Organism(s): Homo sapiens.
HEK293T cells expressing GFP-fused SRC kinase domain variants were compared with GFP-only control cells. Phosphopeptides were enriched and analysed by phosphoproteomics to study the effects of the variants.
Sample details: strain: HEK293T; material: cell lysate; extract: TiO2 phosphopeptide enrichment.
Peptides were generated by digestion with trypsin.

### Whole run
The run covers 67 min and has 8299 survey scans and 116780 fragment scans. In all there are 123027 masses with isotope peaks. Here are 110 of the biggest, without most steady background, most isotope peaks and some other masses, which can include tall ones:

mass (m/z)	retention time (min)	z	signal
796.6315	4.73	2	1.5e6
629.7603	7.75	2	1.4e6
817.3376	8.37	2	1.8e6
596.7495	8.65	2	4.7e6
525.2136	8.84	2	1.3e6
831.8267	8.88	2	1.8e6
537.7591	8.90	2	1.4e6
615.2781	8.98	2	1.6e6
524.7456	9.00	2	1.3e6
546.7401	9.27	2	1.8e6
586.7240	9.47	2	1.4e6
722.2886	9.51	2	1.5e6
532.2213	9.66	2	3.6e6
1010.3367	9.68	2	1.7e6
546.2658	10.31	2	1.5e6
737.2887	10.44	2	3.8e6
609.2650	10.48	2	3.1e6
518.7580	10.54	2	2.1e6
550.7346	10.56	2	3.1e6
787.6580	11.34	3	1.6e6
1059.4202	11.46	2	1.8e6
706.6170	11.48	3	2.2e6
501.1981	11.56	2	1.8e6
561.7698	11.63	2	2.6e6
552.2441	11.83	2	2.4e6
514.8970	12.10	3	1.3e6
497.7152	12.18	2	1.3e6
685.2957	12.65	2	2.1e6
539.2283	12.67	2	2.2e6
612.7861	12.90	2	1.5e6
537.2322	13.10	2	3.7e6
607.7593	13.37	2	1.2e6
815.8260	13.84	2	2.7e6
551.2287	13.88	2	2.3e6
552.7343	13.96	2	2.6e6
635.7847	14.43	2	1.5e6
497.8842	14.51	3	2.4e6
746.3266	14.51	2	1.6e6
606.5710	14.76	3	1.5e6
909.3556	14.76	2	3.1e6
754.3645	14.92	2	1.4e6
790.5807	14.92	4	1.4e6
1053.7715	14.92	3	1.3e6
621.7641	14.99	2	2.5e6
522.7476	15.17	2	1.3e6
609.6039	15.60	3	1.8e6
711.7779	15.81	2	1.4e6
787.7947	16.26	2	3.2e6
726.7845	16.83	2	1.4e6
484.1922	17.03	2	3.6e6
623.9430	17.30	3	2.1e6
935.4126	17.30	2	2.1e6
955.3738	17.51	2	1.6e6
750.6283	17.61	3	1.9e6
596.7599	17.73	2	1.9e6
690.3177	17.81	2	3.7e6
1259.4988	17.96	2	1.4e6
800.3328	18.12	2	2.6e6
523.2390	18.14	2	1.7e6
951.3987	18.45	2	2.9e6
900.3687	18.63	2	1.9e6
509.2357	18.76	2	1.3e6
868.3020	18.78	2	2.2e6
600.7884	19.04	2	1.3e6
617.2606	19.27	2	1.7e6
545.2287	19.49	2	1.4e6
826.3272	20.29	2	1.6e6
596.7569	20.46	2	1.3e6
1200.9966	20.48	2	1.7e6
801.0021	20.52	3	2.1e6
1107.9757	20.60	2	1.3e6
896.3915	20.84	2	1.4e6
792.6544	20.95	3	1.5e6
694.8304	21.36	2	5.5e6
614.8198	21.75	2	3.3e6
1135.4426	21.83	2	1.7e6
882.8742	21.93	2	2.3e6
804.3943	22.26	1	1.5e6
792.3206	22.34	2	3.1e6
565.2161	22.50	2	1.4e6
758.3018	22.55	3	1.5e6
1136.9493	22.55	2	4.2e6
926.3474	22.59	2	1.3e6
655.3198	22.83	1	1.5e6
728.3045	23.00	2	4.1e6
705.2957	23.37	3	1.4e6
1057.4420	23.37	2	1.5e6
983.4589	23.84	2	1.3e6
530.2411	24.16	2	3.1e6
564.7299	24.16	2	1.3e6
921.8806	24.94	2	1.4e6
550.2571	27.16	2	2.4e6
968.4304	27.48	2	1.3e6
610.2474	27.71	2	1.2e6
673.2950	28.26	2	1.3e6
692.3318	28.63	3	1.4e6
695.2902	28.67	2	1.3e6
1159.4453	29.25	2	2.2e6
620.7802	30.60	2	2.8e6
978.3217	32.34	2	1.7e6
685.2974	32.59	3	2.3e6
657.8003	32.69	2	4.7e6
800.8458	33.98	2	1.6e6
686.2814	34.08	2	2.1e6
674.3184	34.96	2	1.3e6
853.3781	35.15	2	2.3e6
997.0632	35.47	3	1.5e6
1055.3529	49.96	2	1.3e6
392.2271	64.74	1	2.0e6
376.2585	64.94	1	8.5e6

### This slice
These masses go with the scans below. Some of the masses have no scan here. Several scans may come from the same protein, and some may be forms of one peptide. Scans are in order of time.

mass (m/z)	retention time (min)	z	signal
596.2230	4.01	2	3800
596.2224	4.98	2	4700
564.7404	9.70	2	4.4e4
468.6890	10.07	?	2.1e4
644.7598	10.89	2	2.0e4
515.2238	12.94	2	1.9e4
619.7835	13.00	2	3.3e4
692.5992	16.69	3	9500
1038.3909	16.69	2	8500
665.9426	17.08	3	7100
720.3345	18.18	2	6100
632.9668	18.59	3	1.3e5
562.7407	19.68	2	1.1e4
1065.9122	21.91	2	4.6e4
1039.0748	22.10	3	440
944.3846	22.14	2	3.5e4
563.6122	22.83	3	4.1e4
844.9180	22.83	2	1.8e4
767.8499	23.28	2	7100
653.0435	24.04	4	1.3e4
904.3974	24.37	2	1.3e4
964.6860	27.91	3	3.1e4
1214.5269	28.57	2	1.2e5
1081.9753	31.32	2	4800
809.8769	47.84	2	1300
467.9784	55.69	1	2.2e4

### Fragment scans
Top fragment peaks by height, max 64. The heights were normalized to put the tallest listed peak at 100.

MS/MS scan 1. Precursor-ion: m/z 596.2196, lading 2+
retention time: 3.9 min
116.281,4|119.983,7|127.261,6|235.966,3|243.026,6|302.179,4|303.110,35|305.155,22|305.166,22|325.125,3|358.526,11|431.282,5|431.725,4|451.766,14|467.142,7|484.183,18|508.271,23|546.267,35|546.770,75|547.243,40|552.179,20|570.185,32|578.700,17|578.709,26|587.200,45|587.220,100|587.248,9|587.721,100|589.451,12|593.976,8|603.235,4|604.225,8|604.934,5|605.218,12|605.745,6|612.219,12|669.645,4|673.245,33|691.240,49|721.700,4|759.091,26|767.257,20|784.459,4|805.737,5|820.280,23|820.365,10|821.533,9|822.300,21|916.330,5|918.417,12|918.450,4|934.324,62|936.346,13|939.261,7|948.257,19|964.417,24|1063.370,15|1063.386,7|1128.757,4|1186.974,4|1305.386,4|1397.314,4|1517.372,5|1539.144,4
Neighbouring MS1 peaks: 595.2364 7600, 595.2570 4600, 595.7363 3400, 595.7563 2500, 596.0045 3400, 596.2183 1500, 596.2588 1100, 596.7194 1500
Fragment matches: prec-18^2 = 587.22 | prec-18^2 M+1 = 587.72 | y_7 = 934.32 | y_5 = 691.24 | y_5-18 = 673.25 | y_6 = 820.28 | y_8 = 1063.37 | y_7-18 = 916.33
Ranked matches:
1) QENESGY(ph)ER | 90%

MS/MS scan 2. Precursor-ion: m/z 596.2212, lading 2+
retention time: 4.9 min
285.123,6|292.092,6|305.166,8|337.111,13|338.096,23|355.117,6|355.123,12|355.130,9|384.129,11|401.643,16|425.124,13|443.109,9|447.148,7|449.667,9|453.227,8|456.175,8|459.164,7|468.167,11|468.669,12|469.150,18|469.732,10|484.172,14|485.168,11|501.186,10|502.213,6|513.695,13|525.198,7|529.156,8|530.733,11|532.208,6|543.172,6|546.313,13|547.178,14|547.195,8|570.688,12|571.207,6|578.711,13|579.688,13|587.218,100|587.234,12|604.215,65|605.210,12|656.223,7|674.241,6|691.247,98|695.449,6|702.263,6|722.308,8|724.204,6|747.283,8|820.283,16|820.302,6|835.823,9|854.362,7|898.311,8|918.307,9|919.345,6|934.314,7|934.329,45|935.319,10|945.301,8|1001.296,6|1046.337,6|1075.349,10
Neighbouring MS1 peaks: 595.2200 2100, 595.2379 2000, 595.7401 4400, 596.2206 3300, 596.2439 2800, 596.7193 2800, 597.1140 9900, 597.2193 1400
Same precursor as scan 1. Recurring here: scan 1's y_5, y_6 and y_7.
Fragment matches: prec-18^2 = 587.22 | y_5 = 691.25 | y_4 = 604.22 | y_7 = 934.33 | y_6-18^2 = 401.64 | y_6 = 820.28 | b_4-17 = 484.17 | b_3-17 = 355.12 | b_4 = 501.19 | y_3 = 547.20 | y_7-17^2 = 459.16 | b_5-17 = 571.21 | y_8-17 = 1046.34
Ranked matches:
1) QENESGY(ph)ER | 99%

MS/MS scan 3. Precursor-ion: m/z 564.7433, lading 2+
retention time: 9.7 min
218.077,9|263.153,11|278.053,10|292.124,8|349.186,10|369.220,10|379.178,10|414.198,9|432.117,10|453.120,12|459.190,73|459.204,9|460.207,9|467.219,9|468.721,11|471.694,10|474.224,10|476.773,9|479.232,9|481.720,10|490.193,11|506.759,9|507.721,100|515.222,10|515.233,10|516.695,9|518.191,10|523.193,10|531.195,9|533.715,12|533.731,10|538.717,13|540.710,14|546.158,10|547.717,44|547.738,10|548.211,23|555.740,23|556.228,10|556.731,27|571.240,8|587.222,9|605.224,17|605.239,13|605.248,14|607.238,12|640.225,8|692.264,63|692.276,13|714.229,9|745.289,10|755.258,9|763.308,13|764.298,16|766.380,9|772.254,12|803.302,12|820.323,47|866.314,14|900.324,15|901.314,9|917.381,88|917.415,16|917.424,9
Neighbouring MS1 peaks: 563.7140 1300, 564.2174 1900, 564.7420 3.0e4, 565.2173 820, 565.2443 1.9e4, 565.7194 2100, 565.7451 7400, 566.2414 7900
Fragment matches: y_9^2 = 507.72 | y_8 = 917.38 | y_8^2 = 459.19 | y_5 = 692.26 | y_7 = 820.32 | prec-18^2 = 555.74 | y_6 = 763.31 | y_4 = 605.24 | y_7-17 = 803.30 | prec-17^2 = 556.23 | y_6-18 = 745.29 | STY(ph) internal = 432.12 | STY(ph)N internal = 546.16 | PGAST internal = 414.20 | y_4-18 = 587.22 | b_3-17 = 292.12
Ranked matches:
1) NPPGASTY(ph)NK | 99%

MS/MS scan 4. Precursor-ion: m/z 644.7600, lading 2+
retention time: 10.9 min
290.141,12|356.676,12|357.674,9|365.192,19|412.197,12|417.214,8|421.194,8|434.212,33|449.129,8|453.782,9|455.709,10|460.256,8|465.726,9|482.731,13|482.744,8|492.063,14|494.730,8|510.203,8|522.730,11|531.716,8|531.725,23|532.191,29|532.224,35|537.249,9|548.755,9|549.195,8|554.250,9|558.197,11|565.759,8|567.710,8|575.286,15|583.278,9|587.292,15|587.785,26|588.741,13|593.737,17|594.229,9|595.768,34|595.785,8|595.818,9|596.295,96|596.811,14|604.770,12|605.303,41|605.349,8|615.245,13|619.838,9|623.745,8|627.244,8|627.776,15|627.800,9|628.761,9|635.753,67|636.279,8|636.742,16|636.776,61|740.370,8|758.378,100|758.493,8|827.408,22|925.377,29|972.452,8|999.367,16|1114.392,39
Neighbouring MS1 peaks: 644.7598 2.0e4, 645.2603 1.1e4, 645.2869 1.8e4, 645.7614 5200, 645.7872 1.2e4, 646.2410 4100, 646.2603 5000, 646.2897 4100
Fragment matches: prec-18^2 = 635.75 | b_8 = 1114.39 | prec-98^2 = 595.77 | b_7 = 999.37 | y_4 = 575.29 | y_2 = 290.14 | y_5^2 = 356.68 | y_6^2 = 421.19 | y_7^2 = 494.73
Ranked matches:
1) GY(ph)FEHREDR | 99%

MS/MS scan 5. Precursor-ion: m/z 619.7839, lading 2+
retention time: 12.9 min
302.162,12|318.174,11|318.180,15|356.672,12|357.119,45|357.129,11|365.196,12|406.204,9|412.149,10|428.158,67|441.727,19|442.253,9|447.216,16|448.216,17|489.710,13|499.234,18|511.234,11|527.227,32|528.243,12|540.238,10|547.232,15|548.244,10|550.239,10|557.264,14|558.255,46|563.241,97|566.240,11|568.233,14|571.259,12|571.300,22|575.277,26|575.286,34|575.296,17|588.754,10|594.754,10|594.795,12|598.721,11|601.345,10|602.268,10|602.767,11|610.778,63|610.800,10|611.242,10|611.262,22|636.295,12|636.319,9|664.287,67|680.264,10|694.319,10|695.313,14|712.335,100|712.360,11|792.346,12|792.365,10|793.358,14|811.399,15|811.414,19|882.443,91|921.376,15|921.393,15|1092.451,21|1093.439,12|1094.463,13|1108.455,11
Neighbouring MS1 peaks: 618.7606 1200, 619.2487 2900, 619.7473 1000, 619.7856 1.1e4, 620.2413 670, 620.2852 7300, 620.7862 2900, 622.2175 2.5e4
Fragment matches: y_6 = 712.34 | y_9^2 = 563.24 | y_8 = 882.44 | b_3 = 428.16 | b_5 = 664.29 | prec-18^2 = 610.78 | y_5-17 = 558.26 | b_2 = 357.12 | b_4 = 527.23 | y_5 = 575.28 | prec-17^2 = 611.26 | b_9 = 1092.45 | y_8^2 = 441.73 | a_4 = 499.23 | y_4 = 447.22 | b_7 = 921.39 | y_3 = 318.18 | y_7 = 811.40 | y_5-18 = 557.26 | y_6-17 = 695.31 | b_8^2 = 489.71 | a_5 = 636.30 | y_6^2 = 356.67 | VHQ internal = 365.20 | b_6 = 792.35 | y_9-17 = 1108.46 | y_6-18 = 694.32 | y_7^2 = 406.20
Ranked matches:
1) LY(ph)AVHQEGNK | 99%

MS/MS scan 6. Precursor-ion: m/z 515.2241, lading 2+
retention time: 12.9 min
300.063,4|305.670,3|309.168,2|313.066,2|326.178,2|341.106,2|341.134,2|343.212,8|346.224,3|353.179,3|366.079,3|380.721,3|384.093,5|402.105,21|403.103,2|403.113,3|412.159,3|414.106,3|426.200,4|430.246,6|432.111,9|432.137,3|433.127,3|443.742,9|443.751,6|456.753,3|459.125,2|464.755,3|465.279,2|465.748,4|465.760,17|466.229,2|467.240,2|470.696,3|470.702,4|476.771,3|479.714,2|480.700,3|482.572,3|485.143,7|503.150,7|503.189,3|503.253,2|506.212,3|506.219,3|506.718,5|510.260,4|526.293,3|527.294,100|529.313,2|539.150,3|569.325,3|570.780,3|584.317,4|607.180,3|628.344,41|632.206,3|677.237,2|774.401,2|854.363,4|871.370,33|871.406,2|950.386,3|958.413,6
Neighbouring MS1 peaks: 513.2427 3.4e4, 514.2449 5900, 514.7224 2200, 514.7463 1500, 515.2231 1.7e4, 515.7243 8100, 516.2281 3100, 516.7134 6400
Fragment matches: y_5 = 527.29 | y_6 = 628.34 | y_7 = 871.37 | b_3 = 402.11 | y_3 = 343.21 | b_4-18 = 485.14 | b_4 = 503.15 | y_4 = 430.25 | y_8 = 958.41 | prec-17^2 = 506.72 | b_3-18 = 384.09 | y_8-18^2 = 470.70 | y_5-17 = 510.26 | y_6-18^2 = 305.67 | prec-18^2 = 506.22 | y_3-17 = 326.18 | y_8^2 = 479.71 | prec-98^2 = 466.23
Ranked matches:
1) ASY(ph)TPSPAR | 99%

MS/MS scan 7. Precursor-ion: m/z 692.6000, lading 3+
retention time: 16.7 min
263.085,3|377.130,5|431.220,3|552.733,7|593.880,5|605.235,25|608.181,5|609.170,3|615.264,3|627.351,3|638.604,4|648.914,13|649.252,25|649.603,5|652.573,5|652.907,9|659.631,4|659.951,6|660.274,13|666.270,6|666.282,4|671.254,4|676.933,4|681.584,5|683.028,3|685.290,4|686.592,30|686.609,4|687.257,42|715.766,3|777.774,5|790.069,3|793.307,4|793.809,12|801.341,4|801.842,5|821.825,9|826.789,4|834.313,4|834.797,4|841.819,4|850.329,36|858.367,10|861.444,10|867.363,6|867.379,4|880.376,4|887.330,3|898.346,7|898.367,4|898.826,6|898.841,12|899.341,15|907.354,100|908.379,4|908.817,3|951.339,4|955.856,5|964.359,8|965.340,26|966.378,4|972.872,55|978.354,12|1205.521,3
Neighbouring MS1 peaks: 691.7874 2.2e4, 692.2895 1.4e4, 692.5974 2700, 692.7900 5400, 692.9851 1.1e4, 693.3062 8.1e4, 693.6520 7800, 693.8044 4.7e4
Fragment matches: y_14^2 = 907.35 | y_15^2 = 972.87 | y_13^2 = 850.33 | prec-18^3 = 686.59 | b_15^2 = 965.34 | y_14^3 = 605.24 | y_15^3 M+1 = 649.25 | y_14-17^2 M+1 = 899.34 | y_15^3 = 648.91 | y_14-17^2 = 898.84 | y_7 = 861.44 | y_12^2 = 821.83 | y_15-17^2 = 964.36 | y_14-18^2 = 898.35 | y_8^2 = 552.73 | b_9^2 = 608.18 | b_3 = 377.13 | y_11^2 = 793.31 | y_13-17^2 = 841.82 | b_2 = 263.09 | y_5-18 = 627.35 | y_10-18^2 = 715.77 | y_7^2 = 431.22 | y_9 = 1205.52
Ranked matches:
1) MMNGGHY(ph)TY(ph)SENRVEK | 95%

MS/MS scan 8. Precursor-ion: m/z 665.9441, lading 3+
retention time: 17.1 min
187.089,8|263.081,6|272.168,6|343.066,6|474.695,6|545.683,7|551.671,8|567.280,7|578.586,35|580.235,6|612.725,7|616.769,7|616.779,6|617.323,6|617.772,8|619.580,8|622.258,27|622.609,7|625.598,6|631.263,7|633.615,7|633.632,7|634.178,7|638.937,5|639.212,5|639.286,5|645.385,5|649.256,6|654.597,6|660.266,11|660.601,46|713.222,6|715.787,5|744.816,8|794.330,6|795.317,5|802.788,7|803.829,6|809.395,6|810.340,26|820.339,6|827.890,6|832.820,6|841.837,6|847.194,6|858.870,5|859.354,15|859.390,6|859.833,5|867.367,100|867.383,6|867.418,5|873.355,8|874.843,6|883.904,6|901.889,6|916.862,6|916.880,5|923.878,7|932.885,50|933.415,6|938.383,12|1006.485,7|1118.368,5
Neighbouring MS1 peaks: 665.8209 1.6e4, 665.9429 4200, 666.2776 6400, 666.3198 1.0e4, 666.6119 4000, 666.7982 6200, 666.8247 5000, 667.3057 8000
Fragment matches: y_14^2 = 867.37 | y_15^2 = 932.89 | y_15^3 = 622.26 | y_13^2 = 810.34 | prec-17^3 = 660.27 | y_11-17^2 = 744.82 | y_15-18^2 = 923.88 | b_13-17^2 = 802.79 | y_8-18 = 1006.49 | b_9-17 = 1118.37 | y_14-17^2 = 858.87
Ranked matches:
1) MMNGGHY(ph)TYSENRVEK | 40%
2) MMNGGHYTY(ph)SENRVEK | 15%
3) anything else | 45%

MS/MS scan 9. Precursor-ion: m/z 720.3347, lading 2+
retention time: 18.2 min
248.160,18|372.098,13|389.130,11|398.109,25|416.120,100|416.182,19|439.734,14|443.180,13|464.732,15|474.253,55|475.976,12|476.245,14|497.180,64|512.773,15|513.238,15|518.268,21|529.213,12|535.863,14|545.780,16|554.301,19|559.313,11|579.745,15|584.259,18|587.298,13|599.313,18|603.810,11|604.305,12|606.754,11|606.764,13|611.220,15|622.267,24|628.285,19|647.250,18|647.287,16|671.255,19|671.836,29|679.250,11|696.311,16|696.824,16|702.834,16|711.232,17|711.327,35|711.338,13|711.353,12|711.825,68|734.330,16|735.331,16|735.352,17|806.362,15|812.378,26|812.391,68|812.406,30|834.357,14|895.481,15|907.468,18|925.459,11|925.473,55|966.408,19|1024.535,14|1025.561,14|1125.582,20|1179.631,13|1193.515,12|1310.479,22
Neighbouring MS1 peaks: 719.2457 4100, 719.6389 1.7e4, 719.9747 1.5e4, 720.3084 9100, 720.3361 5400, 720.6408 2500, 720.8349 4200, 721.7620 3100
Fragment matches: b_3 = 416.12 | prec-17^2 = 711.83 | y_7 = 812.39 | b_4-18 = 497.18 | y_8 = 925.47 | y_4 = 474.25 | prec-18^2 = 711.33 | b_3-18 = 398.11 | y_10 = 1125.58 | b_5 = 628.29 | b_8 = 966.41 | y_10-18^2 = 554.30 | y_8-18 = 907.47 | y_2 = 248.16 | b_11^2 = 647.29 | y_9^2 = 512.77 | y_9 = 1024.54 | b_7-18 = 834.36
Ranked matches:
1) Y(ph)ATVISHNPETK | 99%

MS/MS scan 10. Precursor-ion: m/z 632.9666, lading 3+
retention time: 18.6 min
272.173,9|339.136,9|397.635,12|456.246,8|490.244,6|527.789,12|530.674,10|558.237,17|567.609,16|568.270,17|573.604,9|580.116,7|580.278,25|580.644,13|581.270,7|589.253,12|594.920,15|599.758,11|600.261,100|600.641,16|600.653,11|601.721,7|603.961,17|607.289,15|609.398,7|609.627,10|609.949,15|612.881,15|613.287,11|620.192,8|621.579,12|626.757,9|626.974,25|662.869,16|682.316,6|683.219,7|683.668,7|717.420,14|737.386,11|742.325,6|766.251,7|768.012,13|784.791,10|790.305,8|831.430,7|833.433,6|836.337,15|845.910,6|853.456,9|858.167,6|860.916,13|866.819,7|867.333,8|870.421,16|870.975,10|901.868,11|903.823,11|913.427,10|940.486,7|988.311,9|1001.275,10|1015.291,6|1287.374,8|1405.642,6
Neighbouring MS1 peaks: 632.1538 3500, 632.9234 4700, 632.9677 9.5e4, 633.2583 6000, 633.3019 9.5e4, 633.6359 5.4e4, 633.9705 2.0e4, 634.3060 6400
Fragment matches: y_15^3 = 580.28 | prec-18^3 = 626.97 | y_12^2 = 662.87 | y_15-18^2 = 860.92 | y_16^2 = 913.43 | y_7 = 853.46 | y_8 = 940.49
Ranked matches:
1) ASGNY(ph)ATVISHNPETKK | 80%
2) AS(ph)GNYATVISHNPETKK | 5%
3) anything else | 15%

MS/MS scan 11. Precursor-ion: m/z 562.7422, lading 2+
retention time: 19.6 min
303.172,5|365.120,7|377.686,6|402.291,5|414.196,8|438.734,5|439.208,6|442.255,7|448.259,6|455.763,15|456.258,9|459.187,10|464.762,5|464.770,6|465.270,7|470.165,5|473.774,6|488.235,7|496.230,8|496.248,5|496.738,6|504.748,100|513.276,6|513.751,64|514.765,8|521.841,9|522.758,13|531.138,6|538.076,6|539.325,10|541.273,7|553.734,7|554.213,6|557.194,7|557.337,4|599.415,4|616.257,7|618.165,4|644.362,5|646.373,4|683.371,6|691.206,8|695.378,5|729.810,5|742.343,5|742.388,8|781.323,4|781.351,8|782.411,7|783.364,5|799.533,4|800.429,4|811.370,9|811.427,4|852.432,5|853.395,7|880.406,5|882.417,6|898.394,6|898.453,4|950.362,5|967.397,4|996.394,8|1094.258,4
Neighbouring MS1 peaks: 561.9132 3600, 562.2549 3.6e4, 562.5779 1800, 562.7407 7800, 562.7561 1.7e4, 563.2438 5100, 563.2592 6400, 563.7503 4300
Fragment matches: prec-98^2 = 513.75 | y_7-98 = 811.37 | y_8 = 996.39 | b_3-18 = 365.12 | prec-18^2 = 553.73 | b_5 = 557.19 | y_8-98 = 898.39 | y_6 = 742.34 | b_4 = 470.17 | y_6-98 = 644.36 | b_8 = 950.36 | y_5-98 = 557.34
Ranked matches:
1) KSS(ph)SSS(ph)LLR | 45%
2) KSS(ph)SS(ph)SLLR | 20%
3) KS(ph)SSSS(ph)LLR | 10%
4) KSSS(ph)SS(ph)LLR | 5%
5) anything else | 20%

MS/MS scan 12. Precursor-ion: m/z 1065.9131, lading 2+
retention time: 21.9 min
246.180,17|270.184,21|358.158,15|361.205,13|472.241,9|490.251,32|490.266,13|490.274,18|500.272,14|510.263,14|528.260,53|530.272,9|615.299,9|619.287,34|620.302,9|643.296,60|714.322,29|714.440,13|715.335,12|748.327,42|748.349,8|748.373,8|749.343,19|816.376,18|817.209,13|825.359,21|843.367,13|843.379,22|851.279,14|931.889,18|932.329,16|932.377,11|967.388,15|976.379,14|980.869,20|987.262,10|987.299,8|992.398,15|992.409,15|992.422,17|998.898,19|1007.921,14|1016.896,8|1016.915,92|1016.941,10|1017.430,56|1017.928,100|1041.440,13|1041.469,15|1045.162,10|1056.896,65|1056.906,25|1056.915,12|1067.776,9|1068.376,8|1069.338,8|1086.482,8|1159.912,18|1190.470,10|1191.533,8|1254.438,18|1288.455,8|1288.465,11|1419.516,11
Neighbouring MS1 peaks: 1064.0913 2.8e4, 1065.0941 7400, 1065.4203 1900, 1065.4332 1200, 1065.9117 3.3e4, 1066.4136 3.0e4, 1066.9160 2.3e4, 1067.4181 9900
Fragment matches: -
Ranked matches: unknown

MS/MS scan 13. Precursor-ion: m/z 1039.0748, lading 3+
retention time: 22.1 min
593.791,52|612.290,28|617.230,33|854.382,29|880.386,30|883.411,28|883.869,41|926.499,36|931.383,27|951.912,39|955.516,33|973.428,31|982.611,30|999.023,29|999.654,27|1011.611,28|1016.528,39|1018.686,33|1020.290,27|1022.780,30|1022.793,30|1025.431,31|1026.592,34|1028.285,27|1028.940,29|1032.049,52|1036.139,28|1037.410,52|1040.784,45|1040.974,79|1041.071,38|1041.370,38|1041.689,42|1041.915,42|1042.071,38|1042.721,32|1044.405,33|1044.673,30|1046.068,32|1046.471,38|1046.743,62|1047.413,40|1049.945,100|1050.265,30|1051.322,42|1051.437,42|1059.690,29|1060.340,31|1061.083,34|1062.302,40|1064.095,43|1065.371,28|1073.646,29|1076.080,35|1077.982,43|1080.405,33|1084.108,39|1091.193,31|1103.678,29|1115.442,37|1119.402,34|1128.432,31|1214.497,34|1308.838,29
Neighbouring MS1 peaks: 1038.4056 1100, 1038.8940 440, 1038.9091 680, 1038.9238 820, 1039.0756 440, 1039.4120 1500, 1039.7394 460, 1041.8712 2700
Fragment matches: -
Ranked matches: unknown

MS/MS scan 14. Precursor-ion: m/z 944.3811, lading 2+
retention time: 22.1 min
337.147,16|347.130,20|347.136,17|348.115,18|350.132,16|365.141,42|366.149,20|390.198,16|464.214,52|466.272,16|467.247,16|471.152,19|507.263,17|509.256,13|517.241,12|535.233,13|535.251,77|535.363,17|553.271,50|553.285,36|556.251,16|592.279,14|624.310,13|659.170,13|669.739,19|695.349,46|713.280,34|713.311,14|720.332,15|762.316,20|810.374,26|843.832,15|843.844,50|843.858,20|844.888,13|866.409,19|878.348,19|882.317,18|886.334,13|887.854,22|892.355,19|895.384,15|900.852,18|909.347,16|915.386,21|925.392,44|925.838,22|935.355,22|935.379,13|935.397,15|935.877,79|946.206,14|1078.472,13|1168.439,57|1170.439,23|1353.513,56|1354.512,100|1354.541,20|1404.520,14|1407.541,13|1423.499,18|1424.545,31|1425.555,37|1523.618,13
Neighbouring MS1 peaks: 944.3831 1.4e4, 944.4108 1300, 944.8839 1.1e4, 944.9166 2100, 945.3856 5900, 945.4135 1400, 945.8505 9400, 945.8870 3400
Fragment matches: prec-17^2 = 935.88 | b_5 = 535.25 | y_9 = 1168.44 | y_11 = 1353.51 | b_4 = 464.21 | y_4 = 553.27 | y_14^2 = 843.84 | y_6 = 695.35 | y_8 = 925.39 | b_3 = 365.14 | y_12 M+1 = 1425.56 | y_12 = 1424.55 | y_7 = 810.37 | y_13^2 = 762.32 | y_15-18^2 = 878.35 | b_3-17 = 348.12 | b_3-18 = 347.14 | a_3 = 337.15 | b_7 = 720.33 | prec-98^2 = 895.38 | b_13-18 = 1404.52 | b_6 = 592.28 | y_13 = 1523.62 | y_5 = 624.31 | prec-18^2 = 935.38 | b_5-18 = 517.24
Ranked matches:
1) NSYVAGQY(ph)DDAASYQR | 99%

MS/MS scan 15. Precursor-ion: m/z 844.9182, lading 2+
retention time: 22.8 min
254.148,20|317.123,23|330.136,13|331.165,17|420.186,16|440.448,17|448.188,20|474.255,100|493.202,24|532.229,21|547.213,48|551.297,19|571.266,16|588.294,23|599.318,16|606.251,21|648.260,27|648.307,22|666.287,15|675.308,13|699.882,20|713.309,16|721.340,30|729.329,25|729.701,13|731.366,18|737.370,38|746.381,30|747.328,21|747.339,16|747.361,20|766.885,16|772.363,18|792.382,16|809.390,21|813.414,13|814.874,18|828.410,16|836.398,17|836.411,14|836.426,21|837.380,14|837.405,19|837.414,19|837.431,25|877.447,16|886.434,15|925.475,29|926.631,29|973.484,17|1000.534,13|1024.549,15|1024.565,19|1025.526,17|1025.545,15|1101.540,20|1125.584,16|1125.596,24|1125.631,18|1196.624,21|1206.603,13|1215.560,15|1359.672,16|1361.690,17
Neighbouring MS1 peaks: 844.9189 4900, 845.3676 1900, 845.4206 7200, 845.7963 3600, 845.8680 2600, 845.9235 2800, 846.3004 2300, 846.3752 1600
Compared with scan 9, the neutral mass is about 249.17 Da heavier. Recurring here: scan 9's y_4, y_8, y_9 and y_10. Moved by the same mass: scan 9's b_5 to 877.45 (b_9 here), b_8 to 1215.56 (b_12 here).
Fragment matches: y_4 = 474.26 | b_6-17 = 547.21 | y_13^2 = 737.37 | b_14^2 = 721.34 | y_8 = 925.48 | b_7-17 = 648.26 | b_5 = 493.20 | y_5 = 588.29 | b_13-17^2 = 648.31 | y_11 = 1196.62 | b_8-17 = 747.33 | y_15^2 = 809.39 | b_11 = 1101.54 | prec-17^2 = 836.40 | y_5-17 = 571.27 | y_10 = 1125.58 | y_12 = 1359.67 | b_9 = 877.45 | y_9 M+1 = 1025.55 | b_12 = 1215.56 | y_9 = 1024.55 | b_4 = 330.14
Ranked matches:
1) ASGNYATVISHNPETK | 99%

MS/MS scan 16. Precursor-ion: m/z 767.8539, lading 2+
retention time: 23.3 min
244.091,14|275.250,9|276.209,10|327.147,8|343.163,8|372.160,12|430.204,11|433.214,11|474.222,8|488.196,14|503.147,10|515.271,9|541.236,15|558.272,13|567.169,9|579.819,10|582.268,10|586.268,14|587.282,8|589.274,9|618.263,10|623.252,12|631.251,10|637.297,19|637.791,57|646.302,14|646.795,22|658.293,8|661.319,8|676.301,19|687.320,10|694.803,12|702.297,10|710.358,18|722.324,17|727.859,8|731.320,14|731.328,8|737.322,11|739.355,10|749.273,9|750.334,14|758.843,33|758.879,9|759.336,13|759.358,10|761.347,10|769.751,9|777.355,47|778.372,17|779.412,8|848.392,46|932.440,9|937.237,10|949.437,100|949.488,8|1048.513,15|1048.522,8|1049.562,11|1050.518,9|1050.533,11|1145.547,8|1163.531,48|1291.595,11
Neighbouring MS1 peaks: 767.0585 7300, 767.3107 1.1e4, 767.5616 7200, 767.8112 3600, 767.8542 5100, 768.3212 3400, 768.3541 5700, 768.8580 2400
Fragment matches: y_8 = 949.44 | y_11-17^2 = 637.79 | y_10 = 1163.53 | y_6 = 777.36 | y_7 = 848.39 | prec-18^2 = 758.84 | y_5 = 676.30 | y_11-18^2 = 637.30 | y_9 = 1048.51 | QD internal = 244.09 | y_11^2 = 646.30 | b_5 = 586.27 | prec-17^2 = 759.34 | b_12^2 = 694.80 | b_3 = 372.16 | y_11 = 1291.60 | y_10^2 = 582.27 | b_6 = 687.32 | y_4 = 589.27 | y_5-18 = 658.29 | QDV internal = 343.16
Ranked matches:
1) GWQDVTATSAY(ph)KK | 99%

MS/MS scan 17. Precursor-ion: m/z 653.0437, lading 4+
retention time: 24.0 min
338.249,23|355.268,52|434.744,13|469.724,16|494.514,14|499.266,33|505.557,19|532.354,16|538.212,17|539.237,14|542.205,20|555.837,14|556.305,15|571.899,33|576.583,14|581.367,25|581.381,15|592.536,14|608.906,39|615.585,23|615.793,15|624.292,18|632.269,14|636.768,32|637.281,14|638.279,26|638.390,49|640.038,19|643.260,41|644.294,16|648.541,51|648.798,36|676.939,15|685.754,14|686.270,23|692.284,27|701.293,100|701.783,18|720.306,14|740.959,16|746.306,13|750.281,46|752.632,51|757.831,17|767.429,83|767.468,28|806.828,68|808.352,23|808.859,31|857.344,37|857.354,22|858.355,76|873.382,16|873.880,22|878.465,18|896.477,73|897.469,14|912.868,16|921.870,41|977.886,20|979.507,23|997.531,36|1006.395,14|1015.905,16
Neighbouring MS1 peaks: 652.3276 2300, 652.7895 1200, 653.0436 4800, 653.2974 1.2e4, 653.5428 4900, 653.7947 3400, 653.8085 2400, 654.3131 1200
Fragment matches: -
Ranked matches: no peptide assigned

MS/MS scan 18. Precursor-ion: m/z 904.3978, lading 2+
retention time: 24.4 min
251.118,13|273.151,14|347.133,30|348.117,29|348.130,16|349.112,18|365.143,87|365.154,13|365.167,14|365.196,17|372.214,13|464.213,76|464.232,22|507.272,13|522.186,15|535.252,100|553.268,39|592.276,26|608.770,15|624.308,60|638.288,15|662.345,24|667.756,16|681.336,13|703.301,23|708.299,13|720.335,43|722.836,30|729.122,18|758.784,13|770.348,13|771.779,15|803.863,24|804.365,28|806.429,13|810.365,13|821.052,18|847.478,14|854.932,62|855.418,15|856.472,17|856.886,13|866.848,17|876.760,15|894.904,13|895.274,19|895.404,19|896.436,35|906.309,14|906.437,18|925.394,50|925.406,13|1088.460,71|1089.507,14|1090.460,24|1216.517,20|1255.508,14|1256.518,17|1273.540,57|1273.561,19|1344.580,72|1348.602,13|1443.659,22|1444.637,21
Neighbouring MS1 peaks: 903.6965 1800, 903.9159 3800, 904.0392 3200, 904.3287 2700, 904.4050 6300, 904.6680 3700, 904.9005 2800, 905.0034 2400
Compared with scan 14, this peptide measures about 79.97 Da lighter. The peaks in common include scan 14's b_4, b_5, b_6, b_7, y_4, y_5, y_7 and y_8. Moved by the same mass, divided by the ion's charge: scan 14's y_9 to 1088.46, y_11 to 1273.54, y_12 to 1344.58, y_13 to 1443.66, y_14^2 to 803.86.
Fragment matches: b_5 = 535.25 | b_3 = 365.14 | b_4 = 464.21 | y_12 = 1344.58 | y_9 = 1088.46 | y_5 = 624.31 | y_11 = 1273.54 | b_7 = 720.34 | y_4 = 553.27 | b_3-18 = 347.13 | b_3-17 = 348.12 | y_14^2 M+1 = 804.37 | b_6 = 592.28 | y_14^2 = 803.86 | b_7-17 = 703.30 | y_13 = 1443.66 | y_10 = 1216.52 | prec-18^2 = 895.40 | y_11-17 = 1256.52 | y_10^2 = 608.77 | QYDD internal = 522.19 | b_12 = 1255.51 | y_8 = 925.41 | y_7 = 810.37
Ranked matches:
1) NSYVAGQYDDAASYQR | 99%

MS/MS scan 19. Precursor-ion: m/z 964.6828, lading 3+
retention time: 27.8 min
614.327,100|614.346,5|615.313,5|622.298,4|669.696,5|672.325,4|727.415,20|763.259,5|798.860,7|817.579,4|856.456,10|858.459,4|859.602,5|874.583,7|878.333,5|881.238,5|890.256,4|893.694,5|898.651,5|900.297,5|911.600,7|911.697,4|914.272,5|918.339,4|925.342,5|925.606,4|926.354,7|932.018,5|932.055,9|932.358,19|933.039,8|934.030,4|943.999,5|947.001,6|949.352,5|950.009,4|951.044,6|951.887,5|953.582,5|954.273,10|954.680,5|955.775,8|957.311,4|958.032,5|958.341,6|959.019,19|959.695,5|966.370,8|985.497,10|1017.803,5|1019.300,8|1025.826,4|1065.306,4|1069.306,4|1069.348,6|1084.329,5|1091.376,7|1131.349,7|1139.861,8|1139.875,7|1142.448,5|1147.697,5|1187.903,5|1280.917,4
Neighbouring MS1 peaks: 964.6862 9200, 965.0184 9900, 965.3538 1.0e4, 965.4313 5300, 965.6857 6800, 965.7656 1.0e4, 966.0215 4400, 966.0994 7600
Fragment matches: -
Ranked matches: none found

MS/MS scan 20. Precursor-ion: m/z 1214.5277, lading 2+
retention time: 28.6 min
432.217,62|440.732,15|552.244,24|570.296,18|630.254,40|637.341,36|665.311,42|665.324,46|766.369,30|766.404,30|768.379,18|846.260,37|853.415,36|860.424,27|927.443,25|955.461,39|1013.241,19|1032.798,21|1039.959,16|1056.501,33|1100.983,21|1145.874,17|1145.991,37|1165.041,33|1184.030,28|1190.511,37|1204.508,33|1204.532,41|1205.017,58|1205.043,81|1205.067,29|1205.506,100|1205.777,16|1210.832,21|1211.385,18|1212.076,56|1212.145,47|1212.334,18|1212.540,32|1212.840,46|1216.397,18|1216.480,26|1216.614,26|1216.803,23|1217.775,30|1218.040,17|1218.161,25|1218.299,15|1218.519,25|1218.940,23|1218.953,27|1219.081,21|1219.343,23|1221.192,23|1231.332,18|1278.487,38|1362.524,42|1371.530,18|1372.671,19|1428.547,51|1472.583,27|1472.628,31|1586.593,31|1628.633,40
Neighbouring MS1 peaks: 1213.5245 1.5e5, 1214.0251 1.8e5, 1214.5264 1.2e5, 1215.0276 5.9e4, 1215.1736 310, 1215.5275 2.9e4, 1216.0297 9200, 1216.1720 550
Fragment matches: -
Ranked matches: unidentified

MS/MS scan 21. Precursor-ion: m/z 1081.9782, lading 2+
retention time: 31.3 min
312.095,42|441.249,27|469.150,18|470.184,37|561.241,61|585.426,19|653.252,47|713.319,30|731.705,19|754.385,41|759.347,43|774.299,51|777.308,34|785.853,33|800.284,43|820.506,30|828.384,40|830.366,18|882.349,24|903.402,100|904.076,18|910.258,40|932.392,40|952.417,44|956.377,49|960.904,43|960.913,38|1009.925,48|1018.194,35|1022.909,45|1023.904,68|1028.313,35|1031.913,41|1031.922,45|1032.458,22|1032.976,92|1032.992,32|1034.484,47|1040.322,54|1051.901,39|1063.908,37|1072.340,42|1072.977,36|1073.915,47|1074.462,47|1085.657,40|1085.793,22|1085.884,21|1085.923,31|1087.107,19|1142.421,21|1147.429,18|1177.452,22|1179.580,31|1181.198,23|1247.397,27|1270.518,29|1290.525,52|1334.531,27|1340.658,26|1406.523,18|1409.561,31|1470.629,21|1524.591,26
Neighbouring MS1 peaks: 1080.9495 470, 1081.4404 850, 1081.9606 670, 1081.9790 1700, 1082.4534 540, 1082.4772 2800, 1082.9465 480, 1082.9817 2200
Fragment matches: y_14^2 = 903.40 | y_6 = 754.39 | y_15^2 = 960.91 | prec-18^2 = 1072.98 | prec-98^2 = 1032.99 | y_9 = 1179.58 | b_11 = 1409.56 | b_12 = 1524.59 | b_9 = 1147.43
Ranked matches:
1) IEDPQY(ph)GTYYVDHLNQK | 50%
2) IEDPQYGTY(ph)YVDHLNQK | 30%
3) IEDPQYGT(ph)YYVDHLNQK | 5%

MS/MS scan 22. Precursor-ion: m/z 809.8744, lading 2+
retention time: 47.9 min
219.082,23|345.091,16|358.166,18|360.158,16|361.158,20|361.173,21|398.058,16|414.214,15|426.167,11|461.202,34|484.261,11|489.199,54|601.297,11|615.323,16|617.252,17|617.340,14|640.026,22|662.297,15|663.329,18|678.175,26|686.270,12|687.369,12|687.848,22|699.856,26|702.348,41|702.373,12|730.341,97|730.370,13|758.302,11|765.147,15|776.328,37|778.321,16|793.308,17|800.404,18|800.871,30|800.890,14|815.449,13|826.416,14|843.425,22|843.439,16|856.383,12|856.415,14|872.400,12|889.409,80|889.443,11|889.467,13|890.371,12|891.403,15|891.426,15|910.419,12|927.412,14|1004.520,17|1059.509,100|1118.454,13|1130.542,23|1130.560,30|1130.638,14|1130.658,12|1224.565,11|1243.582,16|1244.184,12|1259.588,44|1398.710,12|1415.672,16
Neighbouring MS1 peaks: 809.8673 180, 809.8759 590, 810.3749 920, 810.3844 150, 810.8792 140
Fragment matches: b_10 = 1059.51 | b_7 = 730.34 | y_7 = 889.41 | b_4 = 489.20 | y_11 = 1259.59 | a_7 = 702.35 | y_6 = 776.33 | a_4 = 461.20 | prec-18^2 = 800.87 | a_2 = 219.08 | y_10 = 1130.54 | b_8 = 843.43 | b_6 = 617.25 | b_3 = 360.16 | y_6-18 = 758.30
Ranked matches:
1) DMLEAGILDTY(ph)LGK | 90%

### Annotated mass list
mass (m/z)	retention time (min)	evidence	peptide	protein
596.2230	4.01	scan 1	QENESGY(ph)ER	HNRNPUL1
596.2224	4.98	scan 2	QENESGY(ph)ER	HNRNPUL1
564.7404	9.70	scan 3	NPPGASTY(ph)NK	HNRNPUL1
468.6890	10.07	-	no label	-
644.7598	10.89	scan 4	GY(ph)FEHREDR	HNRNPUL1
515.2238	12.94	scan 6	ASY(ph)TPSPAR	ESS2
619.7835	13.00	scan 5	LY(ph)AVHQEGNK	CCT8
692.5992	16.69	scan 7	MMNGGHY(ph)TY(ph)SENRVEK	PARK7
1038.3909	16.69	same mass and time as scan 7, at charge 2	MMNGGHY(ph)TY(ph)SENRVEK	PARK7
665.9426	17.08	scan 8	MMNGGHY(ph)TYSENRVEK (only a guess)	PARK7, if the peptide is right
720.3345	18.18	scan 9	Y(ph)ATVISHNPETK	RPL8
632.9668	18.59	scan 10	ASGNY(ph)ATVISHNPETKK (site uncertain)	RPL8
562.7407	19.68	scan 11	KSS(ph)SSS(ph)LLR (site uncertain)	TMEM237
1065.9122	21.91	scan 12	no label	-
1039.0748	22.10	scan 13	no label	-
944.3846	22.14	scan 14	NSYVAGQY(ph)DDAASYQR	G6PD
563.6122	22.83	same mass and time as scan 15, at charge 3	ASGNYATVISHNPETK	RPL8
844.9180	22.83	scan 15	ASGNYATVISHNPETK	RPL8
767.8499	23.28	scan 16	GWQDVTATSAY(ph)KK	TPD52
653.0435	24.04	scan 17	no label	-
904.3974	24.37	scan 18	NSYVAGQYDDAASYQR	G6PD
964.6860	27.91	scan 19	no label	-
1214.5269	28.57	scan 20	no label	-
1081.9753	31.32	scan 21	IEDPQY(ph)GTYYVDHLNQK (site uncertain)	MAGI3
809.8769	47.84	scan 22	DMLEAGILDTY(ph)LGK	CCT8
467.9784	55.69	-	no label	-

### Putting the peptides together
- Scans 1, 2, 3 and 4: 3 peptides of Heterogeneous nuclear ribonucleoprotein U-like protein 1 (HNRNPUL1, Q9BUJ2). These scans cover residues 118-126, 182-190 and 722-731 of its 856 residues.
- Scans 5 and 22: 2 peptides of T-complex protein 1 subunit theta (CCT8, P50990). These scans cover residues 467-476 and 491-504 of its 548 residues.
- Scans 9, 10 and 15: 3 peptides of Large ribosomal subunit protein uL2 (RPL8, P62917). These scans cover residues 129-145 of its 257 residues.